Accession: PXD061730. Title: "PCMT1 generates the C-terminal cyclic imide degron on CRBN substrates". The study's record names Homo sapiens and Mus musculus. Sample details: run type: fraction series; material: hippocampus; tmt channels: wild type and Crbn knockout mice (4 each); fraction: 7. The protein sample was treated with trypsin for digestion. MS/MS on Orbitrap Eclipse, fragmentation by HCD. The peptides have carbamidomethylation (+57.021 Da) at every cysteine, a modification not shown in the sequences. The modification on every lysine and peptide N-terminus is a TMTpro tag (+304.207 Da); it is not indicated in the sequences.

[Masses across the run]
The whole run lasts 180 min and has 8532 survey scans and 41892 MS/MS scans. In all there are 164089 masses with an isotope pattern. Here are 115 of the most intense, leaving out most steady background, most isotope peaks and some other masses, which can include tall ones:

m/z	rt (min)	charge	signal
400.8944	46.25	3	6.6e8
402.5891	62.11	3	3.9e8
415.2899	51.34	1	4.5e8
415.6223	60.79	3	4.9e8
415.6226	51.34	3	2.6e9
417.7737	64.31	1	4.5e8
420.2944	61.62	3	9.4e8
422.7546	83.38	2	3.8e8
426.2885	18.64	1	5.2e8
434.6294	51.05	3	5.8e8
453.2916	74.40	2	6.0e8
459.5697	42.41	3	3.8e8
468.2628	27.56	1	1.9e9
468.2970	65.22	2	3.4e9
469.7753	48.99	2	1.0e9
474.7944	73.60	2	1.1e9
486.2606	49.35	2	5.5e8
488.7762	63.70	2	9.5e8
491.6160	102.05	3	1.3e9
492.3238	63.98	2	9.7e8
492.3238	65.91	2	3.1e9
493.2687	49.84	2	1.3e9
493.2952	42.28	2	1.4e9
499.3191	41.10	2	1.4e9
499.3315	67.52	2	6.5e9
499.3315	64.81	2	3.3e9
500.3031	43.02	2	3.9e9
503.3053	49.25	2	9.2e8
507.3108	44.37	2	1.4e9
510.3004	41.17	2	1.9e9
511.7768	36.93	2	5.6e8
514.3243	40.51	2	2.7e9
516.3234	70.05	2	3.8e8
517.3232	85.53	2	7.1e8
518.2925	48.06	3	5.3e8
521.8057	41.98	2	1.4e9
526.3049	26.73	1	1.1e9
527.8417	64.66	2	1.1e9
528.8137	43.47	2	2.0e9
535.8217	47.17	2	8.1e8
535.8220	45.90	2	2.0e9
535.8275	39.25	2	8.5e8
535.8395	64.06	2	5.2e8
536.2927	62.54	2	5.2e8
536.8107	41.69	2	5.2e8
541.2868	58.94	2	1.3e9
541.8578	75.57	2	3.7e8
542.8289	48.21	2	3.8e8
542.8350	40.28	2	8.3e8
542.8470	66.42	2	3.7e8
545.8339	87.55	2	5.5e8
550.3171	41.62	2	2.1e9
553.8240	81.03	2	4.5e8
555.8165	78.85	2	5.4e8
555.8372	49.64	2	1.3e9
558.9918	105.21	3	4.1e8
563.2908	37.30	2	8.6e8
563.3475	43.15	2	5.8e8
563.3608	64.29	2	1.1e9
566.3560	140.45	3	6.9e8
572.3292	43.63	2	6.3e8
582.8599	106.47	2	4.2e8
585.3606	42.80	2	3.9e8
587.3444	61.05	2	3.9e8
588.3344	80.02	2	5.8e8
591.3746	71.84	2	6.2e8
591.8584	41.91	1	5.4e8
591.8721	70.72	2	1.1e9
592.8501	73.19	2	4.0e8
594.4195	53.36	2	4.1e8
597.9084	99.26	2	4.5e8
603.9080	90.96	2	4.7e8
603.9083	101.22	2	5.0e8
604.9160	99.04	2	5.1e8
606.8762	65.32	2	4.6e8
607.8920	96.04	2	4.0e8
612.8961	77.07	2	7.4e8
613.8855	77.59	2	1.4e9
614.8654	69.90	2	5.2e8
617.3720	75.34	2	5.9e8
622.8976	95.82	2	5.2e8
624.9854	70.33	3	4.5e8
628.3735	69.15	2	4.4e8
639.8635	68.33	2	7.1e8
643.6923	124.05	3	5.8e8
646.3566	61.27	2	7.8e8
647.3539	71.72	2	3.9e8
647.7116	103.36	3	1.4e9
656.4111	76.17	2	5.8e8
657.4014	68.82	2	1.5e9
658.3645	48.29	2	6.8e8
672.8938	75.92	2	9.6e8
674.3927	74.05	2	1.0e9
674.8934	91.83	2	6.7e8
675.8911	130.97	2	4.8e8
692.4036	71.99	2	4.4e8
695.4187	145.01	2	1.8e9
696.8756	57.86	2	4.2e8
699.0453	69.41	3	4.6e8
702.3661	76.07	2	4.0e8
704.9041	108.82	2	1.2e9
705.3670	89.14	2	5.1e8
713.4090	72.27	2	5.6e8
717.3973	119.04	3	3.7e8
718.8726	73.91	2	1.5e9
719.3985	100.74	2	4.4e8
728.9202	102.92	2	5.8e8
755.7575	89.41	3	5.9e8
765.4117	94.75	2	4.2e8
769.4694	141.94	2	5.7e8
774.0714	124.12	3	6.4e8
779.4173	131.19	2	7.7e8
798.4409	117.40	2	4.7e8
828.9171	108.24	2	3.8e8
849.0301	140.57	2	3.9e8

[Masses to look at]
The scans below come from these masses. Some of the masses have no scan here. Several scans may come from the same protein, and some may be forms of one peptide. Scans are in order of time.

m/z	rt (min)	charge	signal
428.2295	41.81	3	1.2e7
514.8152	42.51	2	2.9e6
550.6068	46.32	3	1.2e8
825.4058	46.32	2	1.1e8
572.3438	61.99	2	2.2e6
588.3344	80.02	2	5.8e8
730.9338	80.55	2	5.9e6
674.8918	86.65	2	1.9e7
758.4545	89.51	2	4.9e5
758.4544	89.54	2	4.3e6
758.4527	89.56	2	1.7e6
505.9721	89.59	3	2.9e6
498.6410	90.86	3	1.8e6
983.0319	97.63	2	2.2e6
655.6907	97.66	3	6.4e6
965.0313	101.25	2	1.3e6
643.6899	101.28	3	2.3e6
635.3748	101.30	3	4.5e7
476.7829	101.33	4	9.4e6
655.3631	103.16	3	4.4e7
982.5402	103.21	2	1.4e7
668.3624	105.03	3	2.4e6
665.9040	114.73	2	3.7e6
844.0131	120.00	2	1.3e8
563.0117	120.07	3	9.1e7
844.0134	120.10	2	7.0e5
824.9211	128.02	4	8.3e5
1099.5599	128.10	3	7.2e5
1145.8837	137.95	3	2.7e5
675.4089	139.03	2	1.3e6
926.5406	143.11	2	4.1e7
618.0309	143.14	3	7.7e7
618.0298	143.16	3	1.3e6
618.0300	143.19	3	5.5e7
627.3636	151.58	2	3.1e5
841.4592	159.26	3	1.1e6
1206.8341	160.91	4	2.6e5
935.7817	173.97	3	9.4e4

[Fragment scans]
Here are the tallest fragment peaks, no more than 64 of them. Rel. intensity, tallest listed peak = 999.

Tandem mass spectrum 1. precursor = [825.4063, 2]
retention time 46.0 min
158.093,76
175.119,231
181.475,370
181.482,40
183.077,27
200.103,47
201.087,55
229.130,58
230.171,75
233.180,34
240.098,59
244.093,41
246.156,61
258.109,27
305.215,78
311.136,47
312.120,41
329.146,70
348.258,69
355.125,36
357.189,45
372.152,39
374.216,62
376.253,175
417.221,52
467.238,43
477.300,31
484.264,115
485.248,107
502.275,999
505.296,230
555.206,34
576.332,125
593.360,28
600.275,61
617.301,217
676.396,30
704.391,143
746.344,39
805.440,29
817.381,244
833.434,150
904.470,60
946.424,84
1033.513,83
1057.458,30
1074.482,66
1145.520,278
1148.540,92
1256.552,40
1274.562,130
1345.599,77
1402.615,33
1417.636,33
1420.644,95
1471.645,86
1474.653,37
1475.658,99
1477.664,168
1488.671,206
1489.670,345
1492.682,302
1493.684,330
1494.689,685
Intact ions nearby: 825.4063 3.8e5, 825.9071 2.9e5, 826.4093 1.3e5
Annotated peaks:
ion	m/z
y1-17	158.093
y1	175.119
internal-EA-18	183.077
internal-AQ	200.103
internal-EA	201.087
y2-17	229.130
internal-QE-18	240.098
internal-DQ	244.093
y2	246.156
internal-QE	258.109
intact tag	305.215
internal-EAQ-18	311.136
internal-EAQ	329.146
a1	348.258
y3-17	357.189
internal-DQQ	372.152
y3	374.216
b1	376.253
a2	477.300
y4-18	484.264
y4-17	485.248
y4	502.275
b2	505.296
b3	576.332
y5-17	600.275
y5	617.301
a4	676.396
b4	704.391
y6	746.344
a5	805.440
y7	817.381
b5	833.434
b6	904.470
y8	946.424
b7	1033.513
y9-17	1057.458
y9	1074.482
y10	1145.520
b8	1148.540
y11-18	1256.552
y11	1274.562
Proposed sequence: AEAQEAEDQQAR - 0.99

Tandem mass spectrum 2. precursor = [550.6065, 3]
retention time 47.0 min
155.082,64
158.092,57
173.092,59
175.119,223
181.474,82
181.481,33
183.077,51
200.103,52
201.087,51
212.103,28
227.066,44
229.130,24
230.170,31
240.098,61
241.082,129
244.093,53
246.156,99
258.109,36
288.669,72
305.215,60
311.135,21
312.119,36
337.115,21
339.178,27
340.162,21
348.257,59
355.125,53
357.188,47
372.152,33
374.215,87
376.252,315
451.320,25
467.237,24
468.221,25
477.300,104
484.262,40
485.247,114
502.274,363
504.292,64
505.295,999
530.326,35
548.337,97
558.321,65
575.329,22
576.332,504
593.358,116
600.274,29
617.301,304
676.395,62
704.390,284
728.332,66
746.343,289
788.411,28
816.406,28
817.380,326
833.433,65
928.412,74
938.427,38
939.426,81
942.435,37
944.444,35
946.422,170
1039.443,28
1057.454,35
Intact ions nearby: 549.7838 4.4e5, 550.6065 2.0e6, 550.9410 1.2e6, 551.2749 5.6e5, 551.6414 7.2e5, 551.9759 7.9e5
Same neutral mass as scan 1, at another charge. The peaks in common include scan 1's y1, y2, y3, y4, y5, y6, y7 and y8.
Annotated peaks:
ion	m/z
y1-17	158.092
internal-EA-28	173.092
y1	175.119
internal-EA-18	183.077
internal-AQ	200.103
internal-EA	201.087
y2-17	229.130
internal-QE-18	240.098
internal-DQ	244.093
y2	246.156
internal-QE	258.109
intact tag	305.215
a1	348.257
y3-17	357.188
internal-DQQ	372.152
y3	374.215
b1	376.252
a2	477.300
y4-18	484.262
y4-17	485.247
y4	502.274
b2	505.295
a3	548.337
b3-18	558.321
b3	576.332
y5-17	600.274
y5	617.301
a4	676.395
b4	704.390
y6-18	728.332
y6	746.343
b5-17	816.406
y7	817.380
b5	833.433
y8-18	928.412
y8	946.422
y9-17	1057.454
Proposed sequence: AEAQEAEDQQAR - 0.99

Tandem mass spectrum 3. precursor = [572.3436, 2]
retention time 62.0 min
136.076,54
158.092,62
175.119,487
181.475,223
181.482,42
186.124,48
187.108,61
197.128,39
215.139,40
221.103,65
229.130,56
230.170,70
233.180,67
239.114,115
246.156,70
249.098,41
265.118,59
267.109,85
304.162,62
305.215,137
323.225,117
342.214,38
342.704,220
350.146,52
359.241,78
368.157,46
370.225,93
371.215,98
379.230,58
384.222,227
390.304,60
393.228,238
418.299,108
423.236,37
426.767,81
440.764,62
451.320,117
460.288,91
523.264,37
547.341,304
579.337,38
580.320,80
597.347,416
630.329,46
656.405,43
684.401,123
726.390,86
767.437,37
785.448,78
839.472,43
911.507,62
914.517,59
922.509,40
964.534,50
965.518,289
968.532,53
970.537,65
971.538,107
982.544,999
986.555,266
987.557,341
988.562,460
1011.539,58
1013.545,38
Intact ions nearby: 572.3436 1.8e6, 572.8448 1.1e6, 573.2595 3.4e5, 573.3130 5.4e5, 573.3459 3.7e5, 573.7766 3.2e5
Annotated peaks:
ion	m/z
y1-17	158.092
y1	175.119
y2-17	229.130
y2	246.156
intact tag	305.215
y3-17	342.214
internal-EHT-18	350.146
y3	359.241
internal-EHT	368.157
b4-18^2	384.222
a1	390.304
b4^2	393.228
b1	418.299
internal-HTLA	423.236
b5-18^2	440.764
y4	460.288
b2	547.341
y5-18	579.337
y5-17	580.320
y5	597.347
a3	656.405
b3	684.401
y6	726.390
b4-18	767.437
b4	785.448
Proposed sequence: LEHTLAR - 0.99

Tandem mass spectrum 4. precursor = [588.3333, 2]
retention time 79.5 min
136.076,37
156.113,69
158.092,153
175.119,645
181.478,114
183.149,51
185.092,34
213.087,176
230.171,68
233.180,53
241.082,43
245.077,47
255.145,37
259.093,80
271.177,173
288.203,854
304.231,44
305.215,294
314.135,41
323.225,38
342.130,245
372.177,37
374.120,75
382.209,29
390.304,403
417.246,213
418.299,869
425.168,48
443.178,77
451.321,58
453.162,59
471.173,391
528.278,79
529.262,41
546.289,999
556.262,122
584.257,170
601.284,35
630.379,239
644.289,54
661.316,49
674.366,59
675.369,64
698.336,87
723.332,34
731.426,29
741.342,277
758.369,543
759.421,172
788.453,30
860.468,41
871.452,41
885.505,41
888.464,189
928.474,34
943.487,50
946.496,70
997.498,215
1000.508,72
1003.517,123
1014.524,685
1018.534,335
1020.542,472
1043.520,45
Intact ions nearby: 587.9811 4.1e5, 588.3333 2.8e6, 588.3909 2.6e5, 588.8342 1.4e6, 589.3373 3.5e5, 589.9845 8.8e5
Annotated peaks:
ion	m/z
y1-17	158.092
y1	175.119
internal-PD-28	185.092
internal-PD	213.087
internal-EE-18	241.082
internal-DE	245.077
internal-EE	259.093
y2-17	271.177
y2	288.203
intact tag	305.215
internal-PDE	342.130
internal-EEL	372.177
internal-DEE	374.120
a1	390.304
y3	417.246
b1	418.299
internal-PDEE	471.173
y4-18	528.278
y4-17	529.262
y4	546.289
internal-PDEEL	584.257
b3	630.379
y5-17	644.289
y5	661.316
a4	731.426
y6-17	741.342
y6	758.369
b4	759.421
a5	860.468
b5	888.464
Proposed sequence: IPDEELR - 0.99

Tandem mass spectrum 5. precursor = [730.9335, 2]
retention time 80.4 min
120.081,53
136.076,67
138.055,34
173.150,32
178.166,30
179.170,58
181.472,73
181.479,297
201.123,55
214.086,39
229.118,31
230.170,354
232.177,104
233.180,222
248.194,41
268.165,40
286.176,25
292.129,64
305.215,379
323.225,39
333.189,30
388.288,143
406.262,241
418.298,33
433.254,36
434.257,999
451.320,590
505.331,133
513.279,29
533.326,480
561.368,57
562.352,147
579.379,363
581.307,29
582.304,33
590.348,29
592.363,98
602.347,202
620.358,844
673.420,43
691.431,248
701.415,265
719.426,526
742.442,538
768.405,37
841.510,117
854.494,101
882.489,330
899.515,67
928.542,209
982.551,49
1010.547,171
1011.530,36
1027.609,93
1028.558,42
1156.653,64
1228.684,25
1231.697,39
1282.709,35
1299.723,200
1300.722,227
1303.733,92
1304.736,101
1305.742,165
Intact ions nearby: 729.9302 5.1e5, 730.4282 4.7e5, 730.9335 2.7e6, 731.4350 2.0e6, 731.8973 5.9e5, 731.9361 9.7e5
Annotated peaks:
ion	m/z
imm(Y)	136.076
internal-VSV-18	268.165
internal-VSV	286.176
internal-YQ	292.129
intact tag	305.215
a1	406.262
b1	434.257
y1	451.320
a2	505.331
b2	533.326
y2-18	561.368
y2-17	562.352
y2	579.379
a3	592.363
b3-18	602.347
b3	620.358
a4	691.431
b4-18	701.415
b4	719.426
y3	742.442
y4	841.510
a5	854.494
b5	882.489
y5	928.542
a6	982.551
b6	1010.547
y6	1027.609
Proposed sequence: EVSVYQK - 0.99

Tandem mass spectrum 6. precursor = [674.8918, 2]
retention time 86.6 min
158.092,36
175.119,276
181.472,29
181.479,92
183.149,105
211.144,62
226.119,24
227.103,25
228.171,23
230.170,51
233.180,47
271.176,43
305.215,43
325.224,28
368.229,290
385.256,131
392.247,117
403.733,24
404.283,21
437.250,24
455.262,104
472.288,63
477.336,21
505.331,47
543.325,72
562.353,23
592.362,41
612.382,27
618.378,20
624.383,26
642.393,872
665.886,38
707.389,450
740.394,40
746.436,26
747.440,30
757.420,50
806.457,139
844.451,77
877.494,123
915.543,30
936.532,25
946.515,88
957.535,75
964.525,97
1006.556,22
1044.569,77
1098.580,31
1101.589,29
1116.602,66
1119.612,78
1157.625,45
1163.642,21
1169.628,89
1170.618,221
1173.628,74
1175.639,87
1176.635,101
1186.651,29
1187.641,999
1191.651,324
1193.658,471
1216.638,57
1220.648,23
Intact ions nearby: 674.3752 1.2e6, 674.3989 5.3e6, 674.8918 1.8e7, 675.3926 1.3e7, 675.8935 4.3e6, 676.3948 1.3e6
Annotated peaks:
ion	m/z
y1-17	158.092
y1	175.119
internal-PI-28	183.149
internal-PI	211.144
y2-17	271.176
intact tag	305.215
y3-17	368.229
y3	385.256
b1	392.247
y4-17	455.262
y4	472.288
a2	477.336
b2	505.331
y5	543.325
b3	592.362
y6-18	624.383
y6	642.393
precursor-18^2	665.886
b4	707.389
y7-17	740.394
y7	757.420
b5	806.457
y8	844.451
b6	877.494
a7	936.532
b7-18	946.515
y9	957.535
b7	964.525
Proposed sequence: SISDVASPIR - 0.99

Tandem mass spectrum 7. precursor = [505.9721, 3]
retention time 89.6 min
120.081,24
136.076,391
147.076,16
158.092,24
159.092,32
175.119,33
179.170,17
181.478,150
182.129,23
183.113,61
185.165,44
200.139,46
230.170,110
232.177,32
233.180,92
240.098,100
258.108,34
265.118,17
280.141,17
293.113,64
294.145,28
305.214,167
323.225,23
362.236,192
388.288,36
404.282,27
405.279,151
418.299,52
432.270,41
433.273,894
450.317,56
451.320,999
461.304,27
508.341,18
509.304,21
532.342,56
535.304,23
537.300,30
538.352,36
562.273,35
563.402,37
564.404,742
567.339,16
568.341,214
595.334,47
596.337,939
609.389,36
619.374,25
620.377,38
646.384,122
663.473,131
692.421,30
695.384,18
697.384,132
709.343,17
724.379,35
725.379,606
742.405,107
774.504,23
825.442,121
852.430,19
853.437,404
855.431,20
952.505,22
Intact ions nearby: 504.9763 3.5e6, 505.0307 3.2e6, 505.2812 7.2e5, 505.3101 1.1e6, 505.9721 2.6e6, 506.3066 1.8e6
Annotated peaks:
ion	m/z
imm(Y)	136.076
internal-EQ-18	240.098
internal-EQ	258.108
internal-YE-28	265.118
internal-YE	293.113
intact tag	305.214
b1	362.236
a2	405.279
b2	433.273
y1	451.320
y2	564.404
a3	568.341
b3	596.337
y3	663.473
a4	697.384
b4	725.379
y4-17	774.504
a5	825.442
b5	853.437
b6	952.505
Proposed sequence: GAYEQVIK - 0.99

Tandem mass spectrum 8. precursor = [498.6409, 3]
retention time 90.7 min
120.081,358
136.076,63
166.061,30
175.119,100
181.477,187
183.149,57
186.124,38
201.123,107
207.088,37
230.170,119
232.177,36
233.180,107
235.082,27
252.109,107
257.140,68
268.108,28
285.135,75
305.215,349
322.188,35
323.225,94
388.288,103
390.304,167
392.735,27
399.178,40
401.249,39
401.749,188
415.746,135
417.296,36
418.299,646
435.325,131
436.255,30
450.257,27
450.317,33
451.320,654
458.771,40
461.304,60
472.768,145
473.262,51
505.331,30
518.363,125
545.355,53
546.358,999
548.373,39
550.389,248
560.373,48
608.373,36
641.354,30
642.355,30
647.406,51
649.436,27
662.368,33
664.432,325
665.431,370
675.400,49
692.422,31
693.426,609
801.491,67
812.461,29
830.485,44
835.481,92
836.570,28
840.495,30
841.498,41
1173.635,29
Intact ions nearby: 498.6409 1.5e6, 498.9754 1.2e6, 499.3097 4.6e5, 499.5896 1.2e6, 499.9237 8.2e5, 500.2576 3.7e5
Annotated peaks:
ion	m/z
imm(F)	120.081
internal-HN	252.109
internal-FH-28	257.140
internal-FH	285.135
intact tag	305.215
a1	390.304
y4-17^2	392.735
internal-FHN	399.178
y4^2	401.249
b4^2	415.746
b1	418.299
y1	451.320
b5^2	472.768
a2	518.363
b2	546.358
y2	550.389
y3-17	647.406
y3	664.432
a3	665.431
b3	693.426
y4	801.491
b4	830.485
Proposed sequence: LQFHNVK - 0.90 / IQFHNVK - 0.05

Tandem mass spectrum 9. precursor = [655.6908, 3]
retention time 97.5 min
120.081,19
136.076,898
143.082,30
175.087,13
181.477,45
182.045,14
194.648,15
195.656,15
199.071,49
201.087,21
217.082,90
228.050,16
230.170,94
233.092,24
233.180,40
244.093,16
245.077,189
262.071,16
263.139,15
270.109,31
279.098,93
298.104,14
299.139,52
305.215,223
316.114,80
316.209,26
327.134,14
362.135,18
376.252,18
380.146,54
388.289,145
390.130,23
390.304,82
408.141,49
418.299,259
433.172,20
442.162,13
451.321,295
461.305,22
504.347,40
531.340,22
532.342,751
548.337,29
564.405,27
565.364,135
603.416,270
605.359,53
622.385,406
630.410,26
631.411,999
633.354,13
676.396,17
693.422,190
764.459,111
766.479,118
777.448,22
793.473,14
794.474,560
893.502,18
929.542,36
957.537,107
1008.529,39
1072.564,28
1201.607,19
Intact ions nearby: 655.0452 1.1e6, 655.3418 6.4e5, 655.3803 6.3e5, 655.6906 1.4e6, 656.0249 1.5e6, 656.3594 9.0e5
Annotated peaks:
ion	m/z
imm(Y)	136.076
internal-AA	143.082
internal-EA	201.087
internal-N[Deamidated]E-28	217.082
internal-N[Deamidated]E	245.077
internal-VY	263.139
internal-YN[Deamidated]	279.098
internal-N[Deamidated]EA-18	298.104
internal-YY-28	299.139
intact tag	305.215
internal-N[Deamidated]EA	316.114
internal-YY	327.134
internal-YN[Deamidated]E-18	390.130
a1	390.304
internal-YN[Deamidated]E	408.141
b1	418.299
internal-YYN[Deamidated]	442.162
y1	451.321
a2	504.347
b2	532.342
y2-17	548.337
y2	565.364
a3	603.416
y3-17	605.359
y3	622.385
b3	631.411
y4-17	676.396
y4	693.422
y5	764.459
a4	766.479
b4-17	777.448
b4	794.474
y6	893.502
a5	929.542
b5	957.537
y7	1008.529
b6	1072.564
b7	1201.607
Proposed sequence: INVYYN[Deamidated]EAAGNK - 0.99

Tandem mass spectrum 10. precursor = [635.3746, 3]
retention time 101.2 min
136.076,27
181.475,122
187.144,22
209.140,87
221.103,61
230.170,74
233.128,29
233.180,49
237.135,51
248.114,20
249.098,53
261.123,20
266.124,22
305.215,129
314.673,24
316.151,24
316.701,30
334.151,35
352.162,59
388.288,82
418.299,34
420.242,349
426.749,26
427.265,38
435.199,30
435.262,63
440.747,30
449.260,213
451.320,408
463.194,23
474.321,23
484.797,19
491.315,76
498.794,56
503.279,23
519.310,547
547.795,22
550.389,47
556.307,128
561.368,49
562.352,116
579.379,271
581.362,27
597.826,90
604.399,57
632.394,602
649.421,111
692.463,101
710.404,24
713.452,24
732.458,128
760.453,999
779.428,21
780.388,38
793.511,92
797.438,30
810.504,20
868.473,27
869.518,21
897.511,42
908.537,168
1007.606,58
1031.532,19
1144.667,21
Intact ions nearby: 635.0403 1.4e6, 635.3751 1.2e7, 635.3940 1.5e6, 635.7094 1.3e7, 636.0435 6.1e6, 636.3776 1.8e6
Annotated peaks:
ion	m/z
internal-HV-28	209.140
internal-HV	237.135
internal-QH	266.124
intact tag	305.215
internal-VDT	316.151
internal-HVD	352.162
b1	420.242
b5-17^2	440.747
b5^2	449.260
y1	451.320
a2	491.315
b6^2	498.794
b2	519.310
b7-17^2	547.795
b7^2	556.307
y2-18	561.368
y2-17	562.352
y2	579.379
b8-18^2	597.826
a3	604.399
b3	632.394
y3	692.463
a4	732.458
b4	760.453
y4	793.511
a5	869.518
b5	897.511
y5	908.537
y6	1007.606
y7	1144.667
Proposed sequence: DVLQHVDTIQK - 0.99

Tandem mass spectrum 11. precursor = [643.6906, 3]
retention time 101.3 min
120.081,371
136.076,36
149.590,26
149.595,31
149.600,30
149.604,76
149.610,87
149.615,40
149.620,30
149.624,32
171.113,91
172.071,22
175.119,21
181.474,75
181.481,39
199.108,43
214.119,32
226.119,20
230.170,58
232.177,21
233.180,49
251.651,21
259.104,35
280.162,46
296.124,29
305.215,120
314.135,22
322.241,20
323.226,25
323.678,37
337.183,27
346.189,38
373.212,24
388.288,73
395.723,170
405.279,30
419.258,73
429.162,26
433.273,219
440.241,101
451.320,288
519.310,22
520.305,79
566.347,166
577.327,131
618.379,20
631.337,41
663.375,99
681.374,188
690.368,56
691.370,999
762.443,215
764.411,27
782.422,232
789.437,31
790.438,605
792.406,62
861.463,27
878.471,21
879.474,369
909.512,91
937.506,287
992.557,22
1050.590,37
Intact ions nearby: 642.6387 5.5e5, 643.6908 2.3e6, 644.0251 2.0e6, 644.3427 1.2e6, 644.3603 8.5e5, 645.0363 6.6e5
Annotated peaks:
ion	m/z
imm(F)	120.081
internal-PT-28	171.113
internal-GN	172.071
internal-PT	199.108
internal-NV	214.119
internal-SGN	259.104
internal-PTD-18	296.124
intact tag	305.215
internal-PTD	314.135
a1	405.279
internal-PTDD	429.162
b1	433.273
y5^2	440.241
y1	451.320
b2	520.305
y2	566.347
b3	577.327
a4	663.375
y3	681.374
b4	691.370
a5	762.443
y4-18	764.411
y4	782.422
b5	790.438
y5-18	861.463
y5	879.474
a6	909.512
b6	937.506
y6	992.557
b7	1050.590
Proposed sequence: QSGNVFLPTDDK - 0.99

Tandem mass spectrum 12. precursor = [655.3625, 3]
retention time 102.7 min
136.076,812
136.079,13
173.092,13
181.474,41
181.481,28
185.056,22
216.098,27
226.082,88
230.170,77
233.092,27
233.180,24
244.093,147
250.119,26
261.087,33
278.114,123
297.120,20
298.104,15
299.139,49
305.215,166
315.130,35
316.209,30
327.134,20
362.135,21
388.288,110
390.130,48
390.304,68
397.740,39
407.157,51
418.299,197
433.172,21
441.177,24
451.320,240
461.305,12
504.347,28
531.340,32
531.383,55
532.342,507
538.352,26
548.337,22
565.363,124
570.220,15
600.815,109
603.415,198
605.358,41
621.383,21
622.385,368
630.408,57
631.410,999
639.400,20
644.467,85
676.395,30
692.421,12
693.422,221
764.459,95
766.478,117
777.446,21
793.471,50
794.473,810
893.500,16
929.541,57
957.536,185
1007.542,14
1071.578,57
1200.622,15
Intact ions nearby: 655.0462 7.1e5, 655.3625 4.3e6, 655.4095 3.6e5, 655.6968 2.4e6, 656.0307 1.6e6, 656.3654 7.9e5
Against scan 9, this peptide measures about 0.98 Da lighter. The peaks in common include that scan's b4, b5, y1, y2, y3, y4, y5 and y6. Shifted by that mass: scan 9's b6 to 1071.578, b7 to 1200.622, y7 to 1007.542.
Annotated peaks:
ion	m/z
imm(Y)	136.076
internal-NE-28	216.098
internal-NE-18	226.082
internal-NE	244.093
internal-YN-28	250.119
internal-YN	278.114
internal-NEA-18	297.120
internal-YY-28	299.139
intact tag	305.215
internal-NEA	315.130
internal-YY	327.134
a1	390.304
internal-YNE	407.157
b1	418.299
internal-YYN	441.177
y1	451.320
a2	504.347
b2	532.342
y2-17	548.337
y2	565.363
internal-YYNE	570.220
a3	603.415
y3-17	605.358
y3	622.385
b3	631.410
y4-17	676.395
y4	693.422
y5	764.459
a4	766.478
b4-17	777.446
b4	794.473
y6	893.500
a5	929.541
b5	957.536
y7	1007.542
b6	1071.578
b7	1200.622
Proposed sequence: INVYYNEAAGNK - 0.99

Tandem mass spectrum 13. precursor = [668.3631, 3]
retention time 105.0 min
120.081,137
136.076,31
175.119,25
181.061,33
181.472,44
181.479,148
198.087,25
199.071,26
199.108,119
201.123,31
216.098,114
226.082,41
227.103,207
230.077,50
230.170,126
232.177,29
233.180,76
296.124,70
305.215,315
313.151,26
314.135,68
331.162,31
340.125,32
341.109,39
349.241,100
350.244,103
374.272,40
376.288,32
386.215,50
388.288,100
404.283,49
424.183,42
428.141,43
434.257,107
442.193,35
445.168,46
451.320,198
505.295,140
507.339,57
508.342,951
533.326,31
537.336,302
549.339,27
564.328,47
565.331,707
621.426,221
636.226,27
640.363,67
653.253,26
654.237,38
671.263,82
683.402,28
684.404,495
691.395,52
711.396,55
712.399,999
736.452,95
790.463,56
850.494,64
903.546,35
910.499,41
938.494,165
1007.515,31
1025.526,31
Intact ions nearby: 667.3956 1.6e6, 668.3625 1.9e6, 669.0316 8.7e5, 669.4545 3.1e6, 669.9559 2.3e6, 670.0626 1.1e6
Annotated peaks:
ion	m/z
imm(F)	120.081
imm(Y)	136.076
internal-SQ-18	198.087
internal-PE-28	199.108
internal-SQ	216.098
internal-PE	227.103
internal-ND	230.077
internal-PES-18	296.124
intact tag	305.215
internal-PES	314.135
a1	374.272
internal-PESQ	442.193
internal-SQND	445.168
y1	451.320
y2	508.342
a2	537.336
b2	565.331
y3	621.426
internal-PESQND	671.263
a3	684.404
b3	712.399
y4	736.452
y5	850.494
a5	910.499
b5	938.494
b6-18	1007.515
b6	1025.526
Proposed sequence: PYFPESQNDIGK - 0.99

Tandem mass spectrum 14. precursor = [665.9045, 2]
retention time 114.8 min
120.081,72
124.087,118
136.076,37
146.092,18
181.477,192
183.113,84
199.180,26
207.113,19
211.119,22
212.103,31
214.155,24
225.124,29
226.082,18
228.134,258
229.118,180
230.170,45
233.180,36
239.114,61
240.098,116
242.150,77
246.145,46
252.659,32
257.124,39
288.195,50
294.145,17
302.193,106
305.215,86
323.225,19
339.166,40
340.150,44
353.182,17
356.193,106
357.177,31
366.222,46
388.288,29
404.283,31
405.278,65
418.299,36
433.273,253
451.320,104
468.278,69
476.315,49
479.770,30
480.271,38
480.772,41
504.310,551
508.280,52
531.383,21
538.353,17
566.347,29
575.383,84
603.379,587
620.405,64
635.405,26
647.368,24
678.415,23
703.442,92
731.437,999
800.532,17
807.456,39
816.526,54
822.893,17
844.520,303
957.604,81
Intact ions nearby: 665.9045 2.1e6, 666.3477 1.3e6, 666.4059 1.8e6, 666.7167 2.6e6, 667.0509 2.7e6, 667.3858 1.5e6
Annotated peaks:
ion	m/z
internal-QI-28	214.155
y2-18	228.134
y2-17	229.118
internal-QI	242.150
y2	246.145
internal-QQ	257.124
intact tag	305.215
y3-18	356.193
y3-17	357.177
a1	405.278
b1	433.273
a2	476.315
b2	504.310
a3	575.383
b3	603.379
a4	703.442
b4	731.437
a5	816.526
b5	844.520
b6	957.604
Proposed sequence: QAVQILQQV - 0.99

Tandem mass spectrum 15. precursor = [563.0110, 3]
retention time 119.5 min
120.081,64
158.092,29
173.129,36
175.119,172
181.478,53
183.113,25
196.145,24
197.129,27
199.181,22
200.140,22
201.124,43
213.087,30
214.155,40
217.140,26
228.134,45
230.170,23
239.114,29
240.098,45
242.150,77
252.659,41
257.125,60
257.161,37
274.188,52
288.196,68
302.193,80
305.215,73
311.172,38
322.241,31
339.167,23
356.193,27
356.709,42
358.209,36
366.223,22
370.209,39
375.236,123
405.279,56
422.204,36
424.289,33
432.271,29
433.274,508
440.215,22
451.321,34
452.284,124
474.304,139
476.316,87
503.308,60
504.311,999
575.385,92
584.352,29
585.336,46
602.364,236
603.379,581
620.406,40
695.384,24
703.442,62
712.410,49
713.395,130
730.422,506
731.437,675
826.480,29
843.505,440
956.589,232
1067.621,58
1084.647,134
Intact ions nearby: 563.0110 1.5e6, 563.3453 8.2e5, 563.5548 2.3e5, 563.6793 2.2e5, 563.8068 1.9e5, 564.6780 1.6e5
Against scan 14, this peptide measures about 356.22 Da heavier. Recurring here: scan 14's b1, b2, b3 and b4. Shifted by that mass: scan 14's y2 to 602.364 (y5 here).
Annotated peaks:
ion	m/z
y1-17	158.092
internal-VT-28	173.129
y1	175.119
internal-VT-18	183.113
internal-VQ-28	200.140
internal-VT	201.124
internal-QI-28	214.155
internal-VQ	228.134
internal-QI	242.150
internal-QQ	257.125
y2-17	257.161
y2	274.188
intact tag	305.215
internal-QQV	356.193
y6-18^2	356.709
y3-17	358.209
internal-LQQ	370.209
y3	375.236
a1	405.279
b1	433.274
y4	474.304
a2	476.316
b2	504.311
a3	575.385
y5-18	584.352
y5-17	585.336
y5	602.364
b3	603.379
a4	703.442
y6-18	712.410
y6-17	713.395
y6	730.422
b4	731.437
y7-17	826.480
y7	843.505
y8	956.589
y9-17	1067.621
y9	1084.647
Proposed sequence: QAVQILQQVTVR - 0.99

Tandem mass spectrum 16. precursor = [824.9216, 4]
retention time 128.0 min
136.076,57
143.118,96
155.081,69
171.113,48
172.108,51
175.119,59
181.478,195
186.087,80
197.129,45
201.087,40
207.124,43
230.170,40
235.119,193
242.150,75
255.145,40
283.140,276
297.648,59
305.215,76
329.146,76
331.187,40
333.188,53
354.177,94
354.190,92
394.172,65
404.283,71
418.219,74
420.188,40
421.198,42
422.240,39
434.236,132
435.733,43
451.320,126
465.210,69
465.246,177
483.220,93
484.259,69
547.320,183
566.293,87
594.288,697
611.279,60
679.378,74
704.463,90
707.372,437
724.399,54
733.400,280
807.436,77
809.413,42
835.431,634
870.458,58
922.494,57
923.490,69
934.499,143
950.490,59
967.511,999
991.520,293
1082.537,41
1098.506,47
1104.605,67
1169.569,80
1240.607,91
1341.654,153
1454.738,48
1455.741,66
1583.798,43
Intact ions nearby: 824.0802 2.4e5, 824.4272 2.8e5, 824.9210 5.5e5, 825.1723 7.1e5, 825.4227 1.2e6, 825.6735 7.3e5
Annotated peaks:
ion	m/z
internal-GL-28	143.118
internal-PG	155.081
internal-GL	171.113
y1	175.119
internal-GQ	186.087
internal-AE	201.087
internal-PH-28	207.124
internal-PH	235.119
internal-LQ	242.150
internal-QPG	283.140
intact tag	305.215
internal-QAE	329.146
y3	333.188
internal-PGQA	354.177
internal-PHW	421.198
y4	434.236
y7^2	435.733
b1	465.246
internal-PGQAE	483.220
y8^2	484.259
y5	547.320
a2	566.293
b2	594.288
internal-PGQAEQ	611.279
a3	679.378
b3	707.372
y6	733.400
a4	807.436
b4	835.431
y7	870.458
b5	934.499
y8-17	950.490
y8	967.511
b6	991.520
y9	1082.537
b7	1104.605
y10	1169.569
y11	1240.607
y12	1341.654
y13	1454.738
y13 iso1	1455.741
Proposed sequence: CELQVGLQPGQAEQLTASDPHWLTTGR - 0.99

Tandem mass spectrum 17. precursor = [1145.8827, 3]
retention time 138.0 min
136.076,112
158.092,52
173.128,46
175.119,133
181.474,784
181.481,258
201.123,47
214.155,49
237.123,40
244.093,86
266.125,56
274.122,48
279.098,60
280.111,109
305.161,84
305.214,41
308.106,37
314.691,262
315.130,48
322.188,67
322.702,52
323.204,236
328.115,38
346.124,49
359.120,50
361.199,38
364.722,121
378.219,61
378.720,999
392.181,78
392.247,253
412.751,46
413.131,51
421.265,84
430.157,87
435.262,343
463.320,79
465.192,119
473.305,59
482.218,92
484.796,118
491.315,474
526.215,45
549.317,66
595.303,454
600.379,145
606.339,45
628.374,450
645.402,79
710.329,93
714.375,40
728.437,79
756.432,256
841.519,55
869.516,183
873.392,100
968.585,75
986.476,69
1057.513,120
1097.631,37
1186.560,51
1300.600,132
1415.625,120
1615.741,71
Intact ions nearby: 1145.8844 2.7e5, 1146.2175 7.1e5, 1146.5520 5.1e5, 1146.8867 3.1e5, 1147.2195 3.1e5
Annotated peaks:
ion	m/z
imm(Y)	136.076
y1-17	158.092
internal-SI-28	173.128
y1	175.119
internal-SI	201.123
internal-EN	244.093
internal-HQ	266.125
internal-IC	274.122
internal-YD	279.098
internal-CF-28	280.111
y2-17	305.161
intact tag	305.214
internal-CF	308.106
b3^2	314.691
internal-NEA	315.130
y2	322.188
internal-TDE-18	328.115
internal-TDE	346.124
internal-DNE	359.120
b4^2	378.720
internal-LYD	392.181
b1	392.247
internal-DNEA	430.157
b5^2	435.262
a2	463.320
y3-17	465.192
b2-18	473.305
y3	482.218
b6^2	484.796
b2	491.315
b7^2	549.317
y4	595.303
a3	600.379
b8^2	606.339
b3	628.374
y5	710.329
b10^2	714.375
a4	728.437
b4	756.432
a5	841.519
b5	869.516
y6	873.392
b6	968.585
y7	986.476
y8	1057.513
b7	1097.631
y9	1186.560
y10	1300.600
y11	1415.625
y13	1615.741
Proposed sequence: SVHQLVENTDETYSIDNEALYDICFR - 0.99

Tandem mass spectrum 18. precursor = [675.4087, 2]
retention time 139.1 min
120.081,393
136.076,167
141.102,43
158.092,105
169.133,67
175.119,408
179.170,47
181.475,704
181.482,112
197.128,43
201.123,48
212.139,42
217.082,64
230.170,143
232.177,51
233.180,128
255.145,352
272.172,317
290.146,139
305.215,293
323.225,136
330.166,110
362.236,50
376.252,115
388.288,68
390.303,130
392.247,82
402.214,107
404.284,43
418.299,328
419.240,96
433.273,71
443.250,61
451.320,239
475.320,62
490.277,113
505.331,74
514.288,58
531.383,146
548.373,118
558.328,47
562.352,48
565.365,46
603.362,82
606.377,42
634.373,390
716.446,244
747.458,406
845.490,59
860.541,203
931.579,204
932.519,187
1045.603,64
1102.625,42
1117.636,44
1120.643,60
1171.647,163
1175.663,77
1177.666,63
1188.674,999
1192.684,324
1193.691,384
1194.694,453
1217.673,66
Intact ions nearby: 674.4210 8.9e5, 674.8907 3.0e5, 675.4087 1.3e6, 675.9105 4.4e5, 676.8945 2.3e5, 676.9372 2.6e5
Annotated peaks:
ion	m/z
imm(F)	120.081
y1-17	158.092
y1	175.119
internal-SE	217.082
y2-17	255.145
y2	272.172
intact tag	305.215
internal-SEI	330.166
a1	390.303
y3-17	402.214
b1	418.299
y3	419.240
internal-SEIL	443.250
y4	490.277
b2	505.331
y5	603.362
a3	606.377
b3	634.373
y6	716.446
b4	747.458
y7	845.490
b5	860.541
b6	931.579
y8	932.519
Proposed sequence: LSEILAFPR - 0.99

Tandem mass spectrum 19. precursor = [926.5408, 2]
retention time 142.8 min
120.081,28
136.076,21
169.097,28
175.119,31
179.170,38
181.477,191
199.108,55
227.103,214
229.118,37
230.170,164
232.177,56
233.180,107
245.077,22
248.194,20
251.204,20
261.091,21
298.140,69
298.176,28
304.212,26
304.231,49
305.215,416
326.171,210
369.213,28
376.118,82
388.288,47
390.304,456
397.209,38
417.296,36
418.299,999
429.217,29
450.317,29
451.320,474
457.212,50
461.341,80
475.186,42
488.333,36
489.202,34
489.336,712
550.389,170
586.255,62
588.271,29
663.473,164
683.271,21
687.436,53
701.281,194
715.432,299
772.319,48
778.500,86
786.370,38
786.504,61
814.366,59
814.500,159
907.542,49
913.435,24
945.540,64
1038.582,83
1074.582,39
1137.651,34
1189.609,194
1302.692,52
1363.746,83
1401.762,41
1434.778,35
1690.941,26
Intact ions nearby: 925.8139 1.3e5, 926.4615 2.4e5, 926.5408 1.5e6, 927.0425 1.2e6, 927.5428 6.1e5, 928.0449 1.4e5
Annotated peaks:
ion	m/z
internal-AP	169.097
internal-PE-28	199.108
internal-PE	227.103
internal-EV	229.118
internal-ED	245.077
internal-ME	261.091
internal-APE	298.140
intact tag	305.215
internal-PEV	326.171
internal-MED	376.118
a1	390.304
internal-APEV	397.209
b1	418.299
y1	451.320
internal-PEVM	457.212
a2	461.341
internal-VMED	475.186
internal-EVME	489.202
b2	489.336
y2	550.389
internal-PEVME	586.255
y3	663.473
a4	687.436
internal-PEVMED	701.281
b4	715.432
y4	778.500
a5	786.504
b5	814.500
y5	907.542
b6	945.540
y6	1038.582
b7	1074.582
y7	1137.651
b8	1189.609
b9	1302.692
y9	1363.746
b10	1401.762
y10	1434.778
Proposed sequence: LAPEVMEDLVK - 0.99

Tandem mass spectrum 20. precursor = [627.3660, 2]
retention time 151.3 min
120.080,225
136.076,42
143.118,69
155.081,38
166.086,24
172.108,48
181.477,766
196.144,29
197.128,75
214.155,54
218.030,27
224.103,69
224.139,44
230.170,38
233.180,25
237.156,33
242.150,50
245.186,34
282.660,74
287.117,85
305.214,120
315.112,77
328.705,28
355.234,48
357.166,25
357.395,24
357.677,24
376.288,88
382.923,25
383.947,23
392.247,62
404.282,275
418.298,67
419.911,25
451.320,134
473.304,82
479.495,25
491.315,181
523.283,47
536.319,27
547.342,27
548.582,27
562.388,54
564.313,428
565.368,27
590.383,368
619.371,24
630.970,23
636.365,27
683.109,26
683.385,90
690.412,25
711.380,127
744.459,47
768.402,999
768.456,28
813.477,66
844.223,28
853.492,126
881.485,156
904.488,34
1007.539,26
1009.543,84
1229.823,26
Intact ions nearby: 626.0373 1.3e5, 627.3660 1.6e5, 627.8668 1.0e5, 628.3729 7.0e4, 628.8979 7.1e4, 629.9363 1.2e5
Annotated peaks:
ion	m/z
imm(F)	120.080
internal-IQ-28	214.155
internal-IQ	242.150
y2	245.186
intact tag	305.214
y3-18	355.234
a1	376.288
b1	404.282
a2	536.319
b2	564.313
a3	683.385
y6	690.412
b3	711.380
b4	768.402
a5	853.492
b5	881.485
b6	1009.543
Proposed sequence: VCFGIQLL - 0.95

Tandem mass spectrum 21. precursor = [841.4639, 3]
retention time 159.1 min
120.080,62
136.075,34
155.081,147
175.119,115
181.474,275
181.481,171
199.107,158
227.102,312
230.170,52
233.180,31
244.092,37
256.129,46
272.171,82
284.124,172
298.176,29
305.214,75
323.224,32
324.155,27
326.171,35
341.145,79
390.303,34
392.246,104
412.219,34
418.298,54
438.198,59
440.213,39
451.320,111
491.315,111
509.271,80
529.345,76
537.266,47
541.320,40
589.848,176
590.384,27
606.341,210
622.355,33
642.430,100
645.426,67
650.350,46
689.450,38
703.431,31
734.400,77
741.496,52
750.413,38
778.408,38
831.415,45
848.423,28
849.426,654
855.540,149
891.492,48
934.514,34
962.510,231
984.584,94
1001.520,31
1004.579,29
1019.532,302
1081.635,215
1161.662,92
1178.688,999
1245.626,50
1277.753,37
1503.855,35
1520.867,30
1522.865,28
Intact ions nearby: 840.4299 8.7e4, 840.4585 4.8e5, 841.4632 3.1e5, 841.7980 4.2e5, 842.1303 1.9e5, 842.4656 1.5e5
Annotated peaks:
ion	m/z
internal-GP	155.081
y1	175.119
internal-PE-28	199.107
internal-PE	227.102
internal-DQ	244.092
internal-GPE	284.124
intact tag	305.214
internal-PPE	324.155
internal-PEV	326.171
internal-PEN	341.145
b1	392.246
internal-PPEN	438.198
internal-PENV	440.213
b2	491.315
y5	529.345
internal-PPENV	537.266
y10^2	541.320
y11^2	589.848
b3	606.341
y6	642.430
internal-PPENVL	650.350
b4	734.400
y7	741.496
b5-18	831.415
b5	849.426
y8	855.540
a6	934.514
b6	962.510
y9	984.584
b7-18	1001.520
b7	1019.532
y10	1081.635
y11-17	1161.662
y11	1178.688
b9	1245.626
y12	1277.753
y14	1503.855
Proposed sequence: SVDQDLGPEVPPENVLGALLR - 0.99

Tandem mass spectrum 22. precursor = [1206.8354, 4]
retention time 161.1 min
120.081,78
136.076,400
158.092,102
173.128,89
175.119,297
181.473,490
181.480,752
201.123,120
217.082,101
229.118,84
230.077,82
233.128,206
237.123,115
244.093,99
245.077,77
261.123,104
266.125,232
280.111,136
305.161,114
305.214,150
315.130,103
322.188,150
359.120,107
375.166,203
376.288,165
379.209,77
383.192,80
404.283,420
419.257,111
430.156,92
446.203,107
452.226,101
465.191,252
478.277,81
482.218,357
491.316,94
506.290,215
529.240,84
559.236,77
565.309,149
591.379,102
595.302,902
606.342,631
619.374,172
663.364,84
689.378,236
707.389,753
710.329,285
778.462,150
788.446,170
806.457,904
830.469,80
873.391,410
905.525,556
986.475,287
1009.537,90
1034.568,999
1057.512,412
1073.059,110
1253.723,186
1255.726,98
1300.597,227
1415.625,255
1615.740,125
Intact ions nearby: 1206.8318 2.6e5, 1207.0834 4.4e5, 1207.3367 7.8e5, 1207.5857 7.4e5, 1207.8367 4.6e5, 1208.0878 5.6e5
Relative to scan 17, this peptide measures about 1388.69 Da heavier. Shared peaks include scan 17's y4, y5, y6, y7, y8, y10, y11 and y13. Moved by the same mass, divided by the ion's charge: that scan's b4^2 to 1073.059 (b17^2 here).
Annotated peaks:
ion	m/z
imm(F)	120.081
imm(Y)	136.076
y1-17	158.092
internal-TV-28	173.128
y1	175.119
internal-TV	201.123
internal-DT	217.082
internal-VE	229.118
internal-DN	230.077
internal-PY-28	233.128
internal-EN	244.093
internal-DE	245.077
internal-PY	261.123
internal-HQ	266.125
y2-17	305.161
intact tag	305.214
internal-NEA	315.130
y2	322.188
internal-DNE	359.120
internal-PYN	375.166
a1	376.288
internal-HQL	379.209
b1	404.283
internal-DNEA	430.156
internal-PYNA	446.203
internal-SVHQ	452.226
y3-17	465.191
internal-VHQL	478.277
y3	482.218
b2	491.316
y4	595.302
b3	606.342
b4-18	689.378
b4	707.389
y5	710.329
a5	778.462
b5-18	788.446
b5	806.457
y6	873.391
b6	905.525
y7	986.475
b7	1034.568
y8	1057.512
b17^2	1073.059
y10	1300.597
y11	1415.625
y13	1615.740
Proposed sequence: VSDTVVEPYNATLSVHQLVENTDETYSIDNEALYDICFR - 0.99

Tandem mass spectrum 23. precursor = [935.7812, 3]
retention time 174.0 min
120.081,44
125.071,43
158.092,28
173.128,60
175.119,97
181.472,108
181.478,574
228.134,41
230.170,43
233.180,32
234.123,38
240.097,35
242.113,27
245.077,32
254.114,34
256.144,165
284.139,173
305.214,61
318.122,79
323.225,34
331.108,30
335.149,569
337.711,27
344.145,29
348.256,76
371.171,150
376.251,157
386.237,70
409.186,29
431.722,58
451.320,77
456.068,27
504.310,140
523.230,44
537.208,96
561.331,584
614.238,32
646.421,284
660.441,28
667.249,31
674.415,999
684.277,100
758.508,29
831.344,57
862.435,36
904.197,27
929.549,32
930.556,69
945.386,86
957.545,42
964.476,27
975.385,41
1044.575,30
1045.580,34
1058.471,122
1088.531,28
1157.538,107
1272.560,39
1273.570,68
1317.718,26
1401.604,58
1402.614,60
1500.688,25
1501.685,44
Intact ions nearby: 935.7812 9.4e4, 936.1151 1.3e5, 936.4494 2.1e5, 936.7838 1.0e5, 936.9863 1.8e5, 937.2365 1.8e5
Annotated peaks:
ion	m/z
imm(F)	120.081
y1-17	158.092
y1	175.119
internal-LN	228.134
internal-ED	245.077
internal-PW-28	256.144
internal-PW	284.139
intact tag	305.214
y2-17	318.122
y2	335.149
internal-VED	344.145
a1	348.256
internal-PWS	371.171
b1	376.251
internal-NFF	409.186
b2	504.310
y4	537.208
b3	561.331
a4	646.421
y5-17	667.249
b4	674.415
y5	684.277
y6	831.344
a6	929.549
y7	945.386
b6	957.545
b7	1044.575
b7 iso1	1045.580
y8	1058.471
y9	1157.538
y10	1272.560
y11	1401.604
y11 iso1	1402.614
y12	1500.688
y12 iso1	1501.685
Proposed sequence: AQGLPWSCTVEDVLNFFSDCR - 0.99

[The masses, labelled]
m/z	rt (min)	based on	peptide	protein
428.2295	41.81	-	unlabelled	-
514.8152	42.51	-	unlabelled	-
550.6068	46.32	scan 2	AEAQEAEDQQAR	Pcsk1n
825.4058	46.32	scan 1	AEAQEAEDQQAR	Pcsk1n
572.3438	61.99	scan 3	LEHTLAR	Atp2c1
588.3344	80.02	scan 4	IPDEELR	Sh3gl2 (or a close relative)
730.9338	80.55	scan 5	EVSVYQK	Ank3
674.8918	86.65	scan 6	SISDVASPIR	Ank3
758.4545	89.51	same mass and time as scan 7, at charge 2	GAYEQVIK	Atp2c1
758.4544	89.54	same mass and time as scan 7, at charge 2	GAYEQVIK	Atp2c1
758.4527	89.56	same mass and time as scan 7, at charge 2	GAYEQVIK	Atp2c1
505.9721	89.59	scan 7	GAYEQVIK	Atp2c1
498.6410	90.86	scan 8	LQFHNVK	Nipsnap2 (or a close relative)
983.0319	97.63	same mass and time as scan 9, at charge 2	INVYYN[Deamidated]EAAGNK	Tubb2a
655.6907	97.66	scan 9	INVYYN[Deamidated]EAAGNK	Tubb2a
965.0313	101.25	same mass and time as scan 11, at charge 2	QSGNVFLPTDDK	Akr1b10
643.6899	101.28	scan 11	QSGNVFLPTDDK	Akr1b10
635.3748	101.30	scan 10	DVLQHVDTIQK	Mgll
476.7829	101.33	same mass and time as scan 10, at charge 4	DVLQHVDTIQK	Mgll
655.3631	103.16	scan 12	INVYYNEAAGNK	Tubb2a
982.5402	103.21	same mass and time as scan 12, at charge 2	INVYYNEAAGNK	Tubb2a
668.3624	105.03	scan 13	PYFPESQNDIGK	Ank3
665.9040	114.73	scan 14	QAVQILQQV	Sh3gl2
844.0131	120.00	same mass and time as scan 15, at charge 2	QAVQILQQVTVR	Sh3gl2
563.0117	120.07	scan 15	QAVQILQQVTVR	Sh3gl2
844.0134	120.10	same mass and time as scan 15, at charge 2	QAVQILQQVTVR	Sh3gl2
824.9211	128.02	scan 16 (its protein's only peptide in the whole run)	CELQVGLQPGQAEQLTASDPHWLTTGR	Armt1 (rests on one peptide)
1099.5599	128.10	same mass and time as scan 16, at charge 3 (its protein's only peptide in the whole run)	CELQVGLQPGQAEQLTASDPHWLTTGR	Armt1 (rests on one peptide)
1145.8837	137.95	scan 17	SVHQLVENTDETYSIDNEALYDICFR	Tubb2a
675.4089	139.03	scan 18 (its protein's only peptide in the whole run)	LSEILAFPR	Bltp1 (rests on one peptide)
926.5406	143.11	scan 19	LAPEVMEDLVK	Vsnl1
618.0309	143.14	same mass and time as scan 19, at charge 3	LAPEVMEDLVK	Vsnl1
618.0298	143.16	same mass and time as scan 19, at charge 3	LAPEVMEDLVK	Vsnl1
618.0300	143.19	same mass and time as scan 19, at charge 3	LAPEVMEDLVK	Vsnl1
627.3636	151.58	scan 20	VCFGIQLL	Mgll
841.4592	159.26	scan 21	SVDQDLGPEVPPENVLGALLR	Pcsk1n
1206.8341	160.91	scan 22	VSDTVVEPYNATLSVHQLVENTDETYSIDNEALYDICFR	Tubb2a
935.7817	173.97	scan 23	AQGLPWSCTVEDVLNFFSDCR	Grsf1

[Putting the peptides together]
- Scans 1, 2 and 21: 2 peptides of ProSAAS (Pcsk1n, Q9QXV0). These scans cover residues 93-104 and 219-239 of its 258 residues.
- Scans 3 and 7: 2 peptides of Calcium-transporting ATPase type 2C member 1 (Atp2c1, Q80XR2). These scans cover residues 147-153 and 480-487 of its 918 residues.
- Scans 4, 14 and 15: 3 peptides of Endophilin-A1 (Sh3gl2, Q62420). These scans cover residues 178-184 and 228-239 of its 352 residues. 1 of the peptides could also come from a close relative.
- Scans 5, 6 and 13: 3 peptides of 480-kDa ankyrinG (Ank3, W6PPR4). These scans cover residues 1562-1571, 2347-2353 and 4221-4232 of its 4332 residues.
- Scans 9, 12, 17 and 22: 3 peptides of Tubulin beta-2A chain (Tubb2a, Q7TMM9). These scans cover residues 47-58 and 175-213 of its 445 residues.
- Scans 10 and 20: 2 peptides of Monoglyceride lipase (Mgll, O35678). These scans cover residues 99-109 and 207-214 of its 303 residues.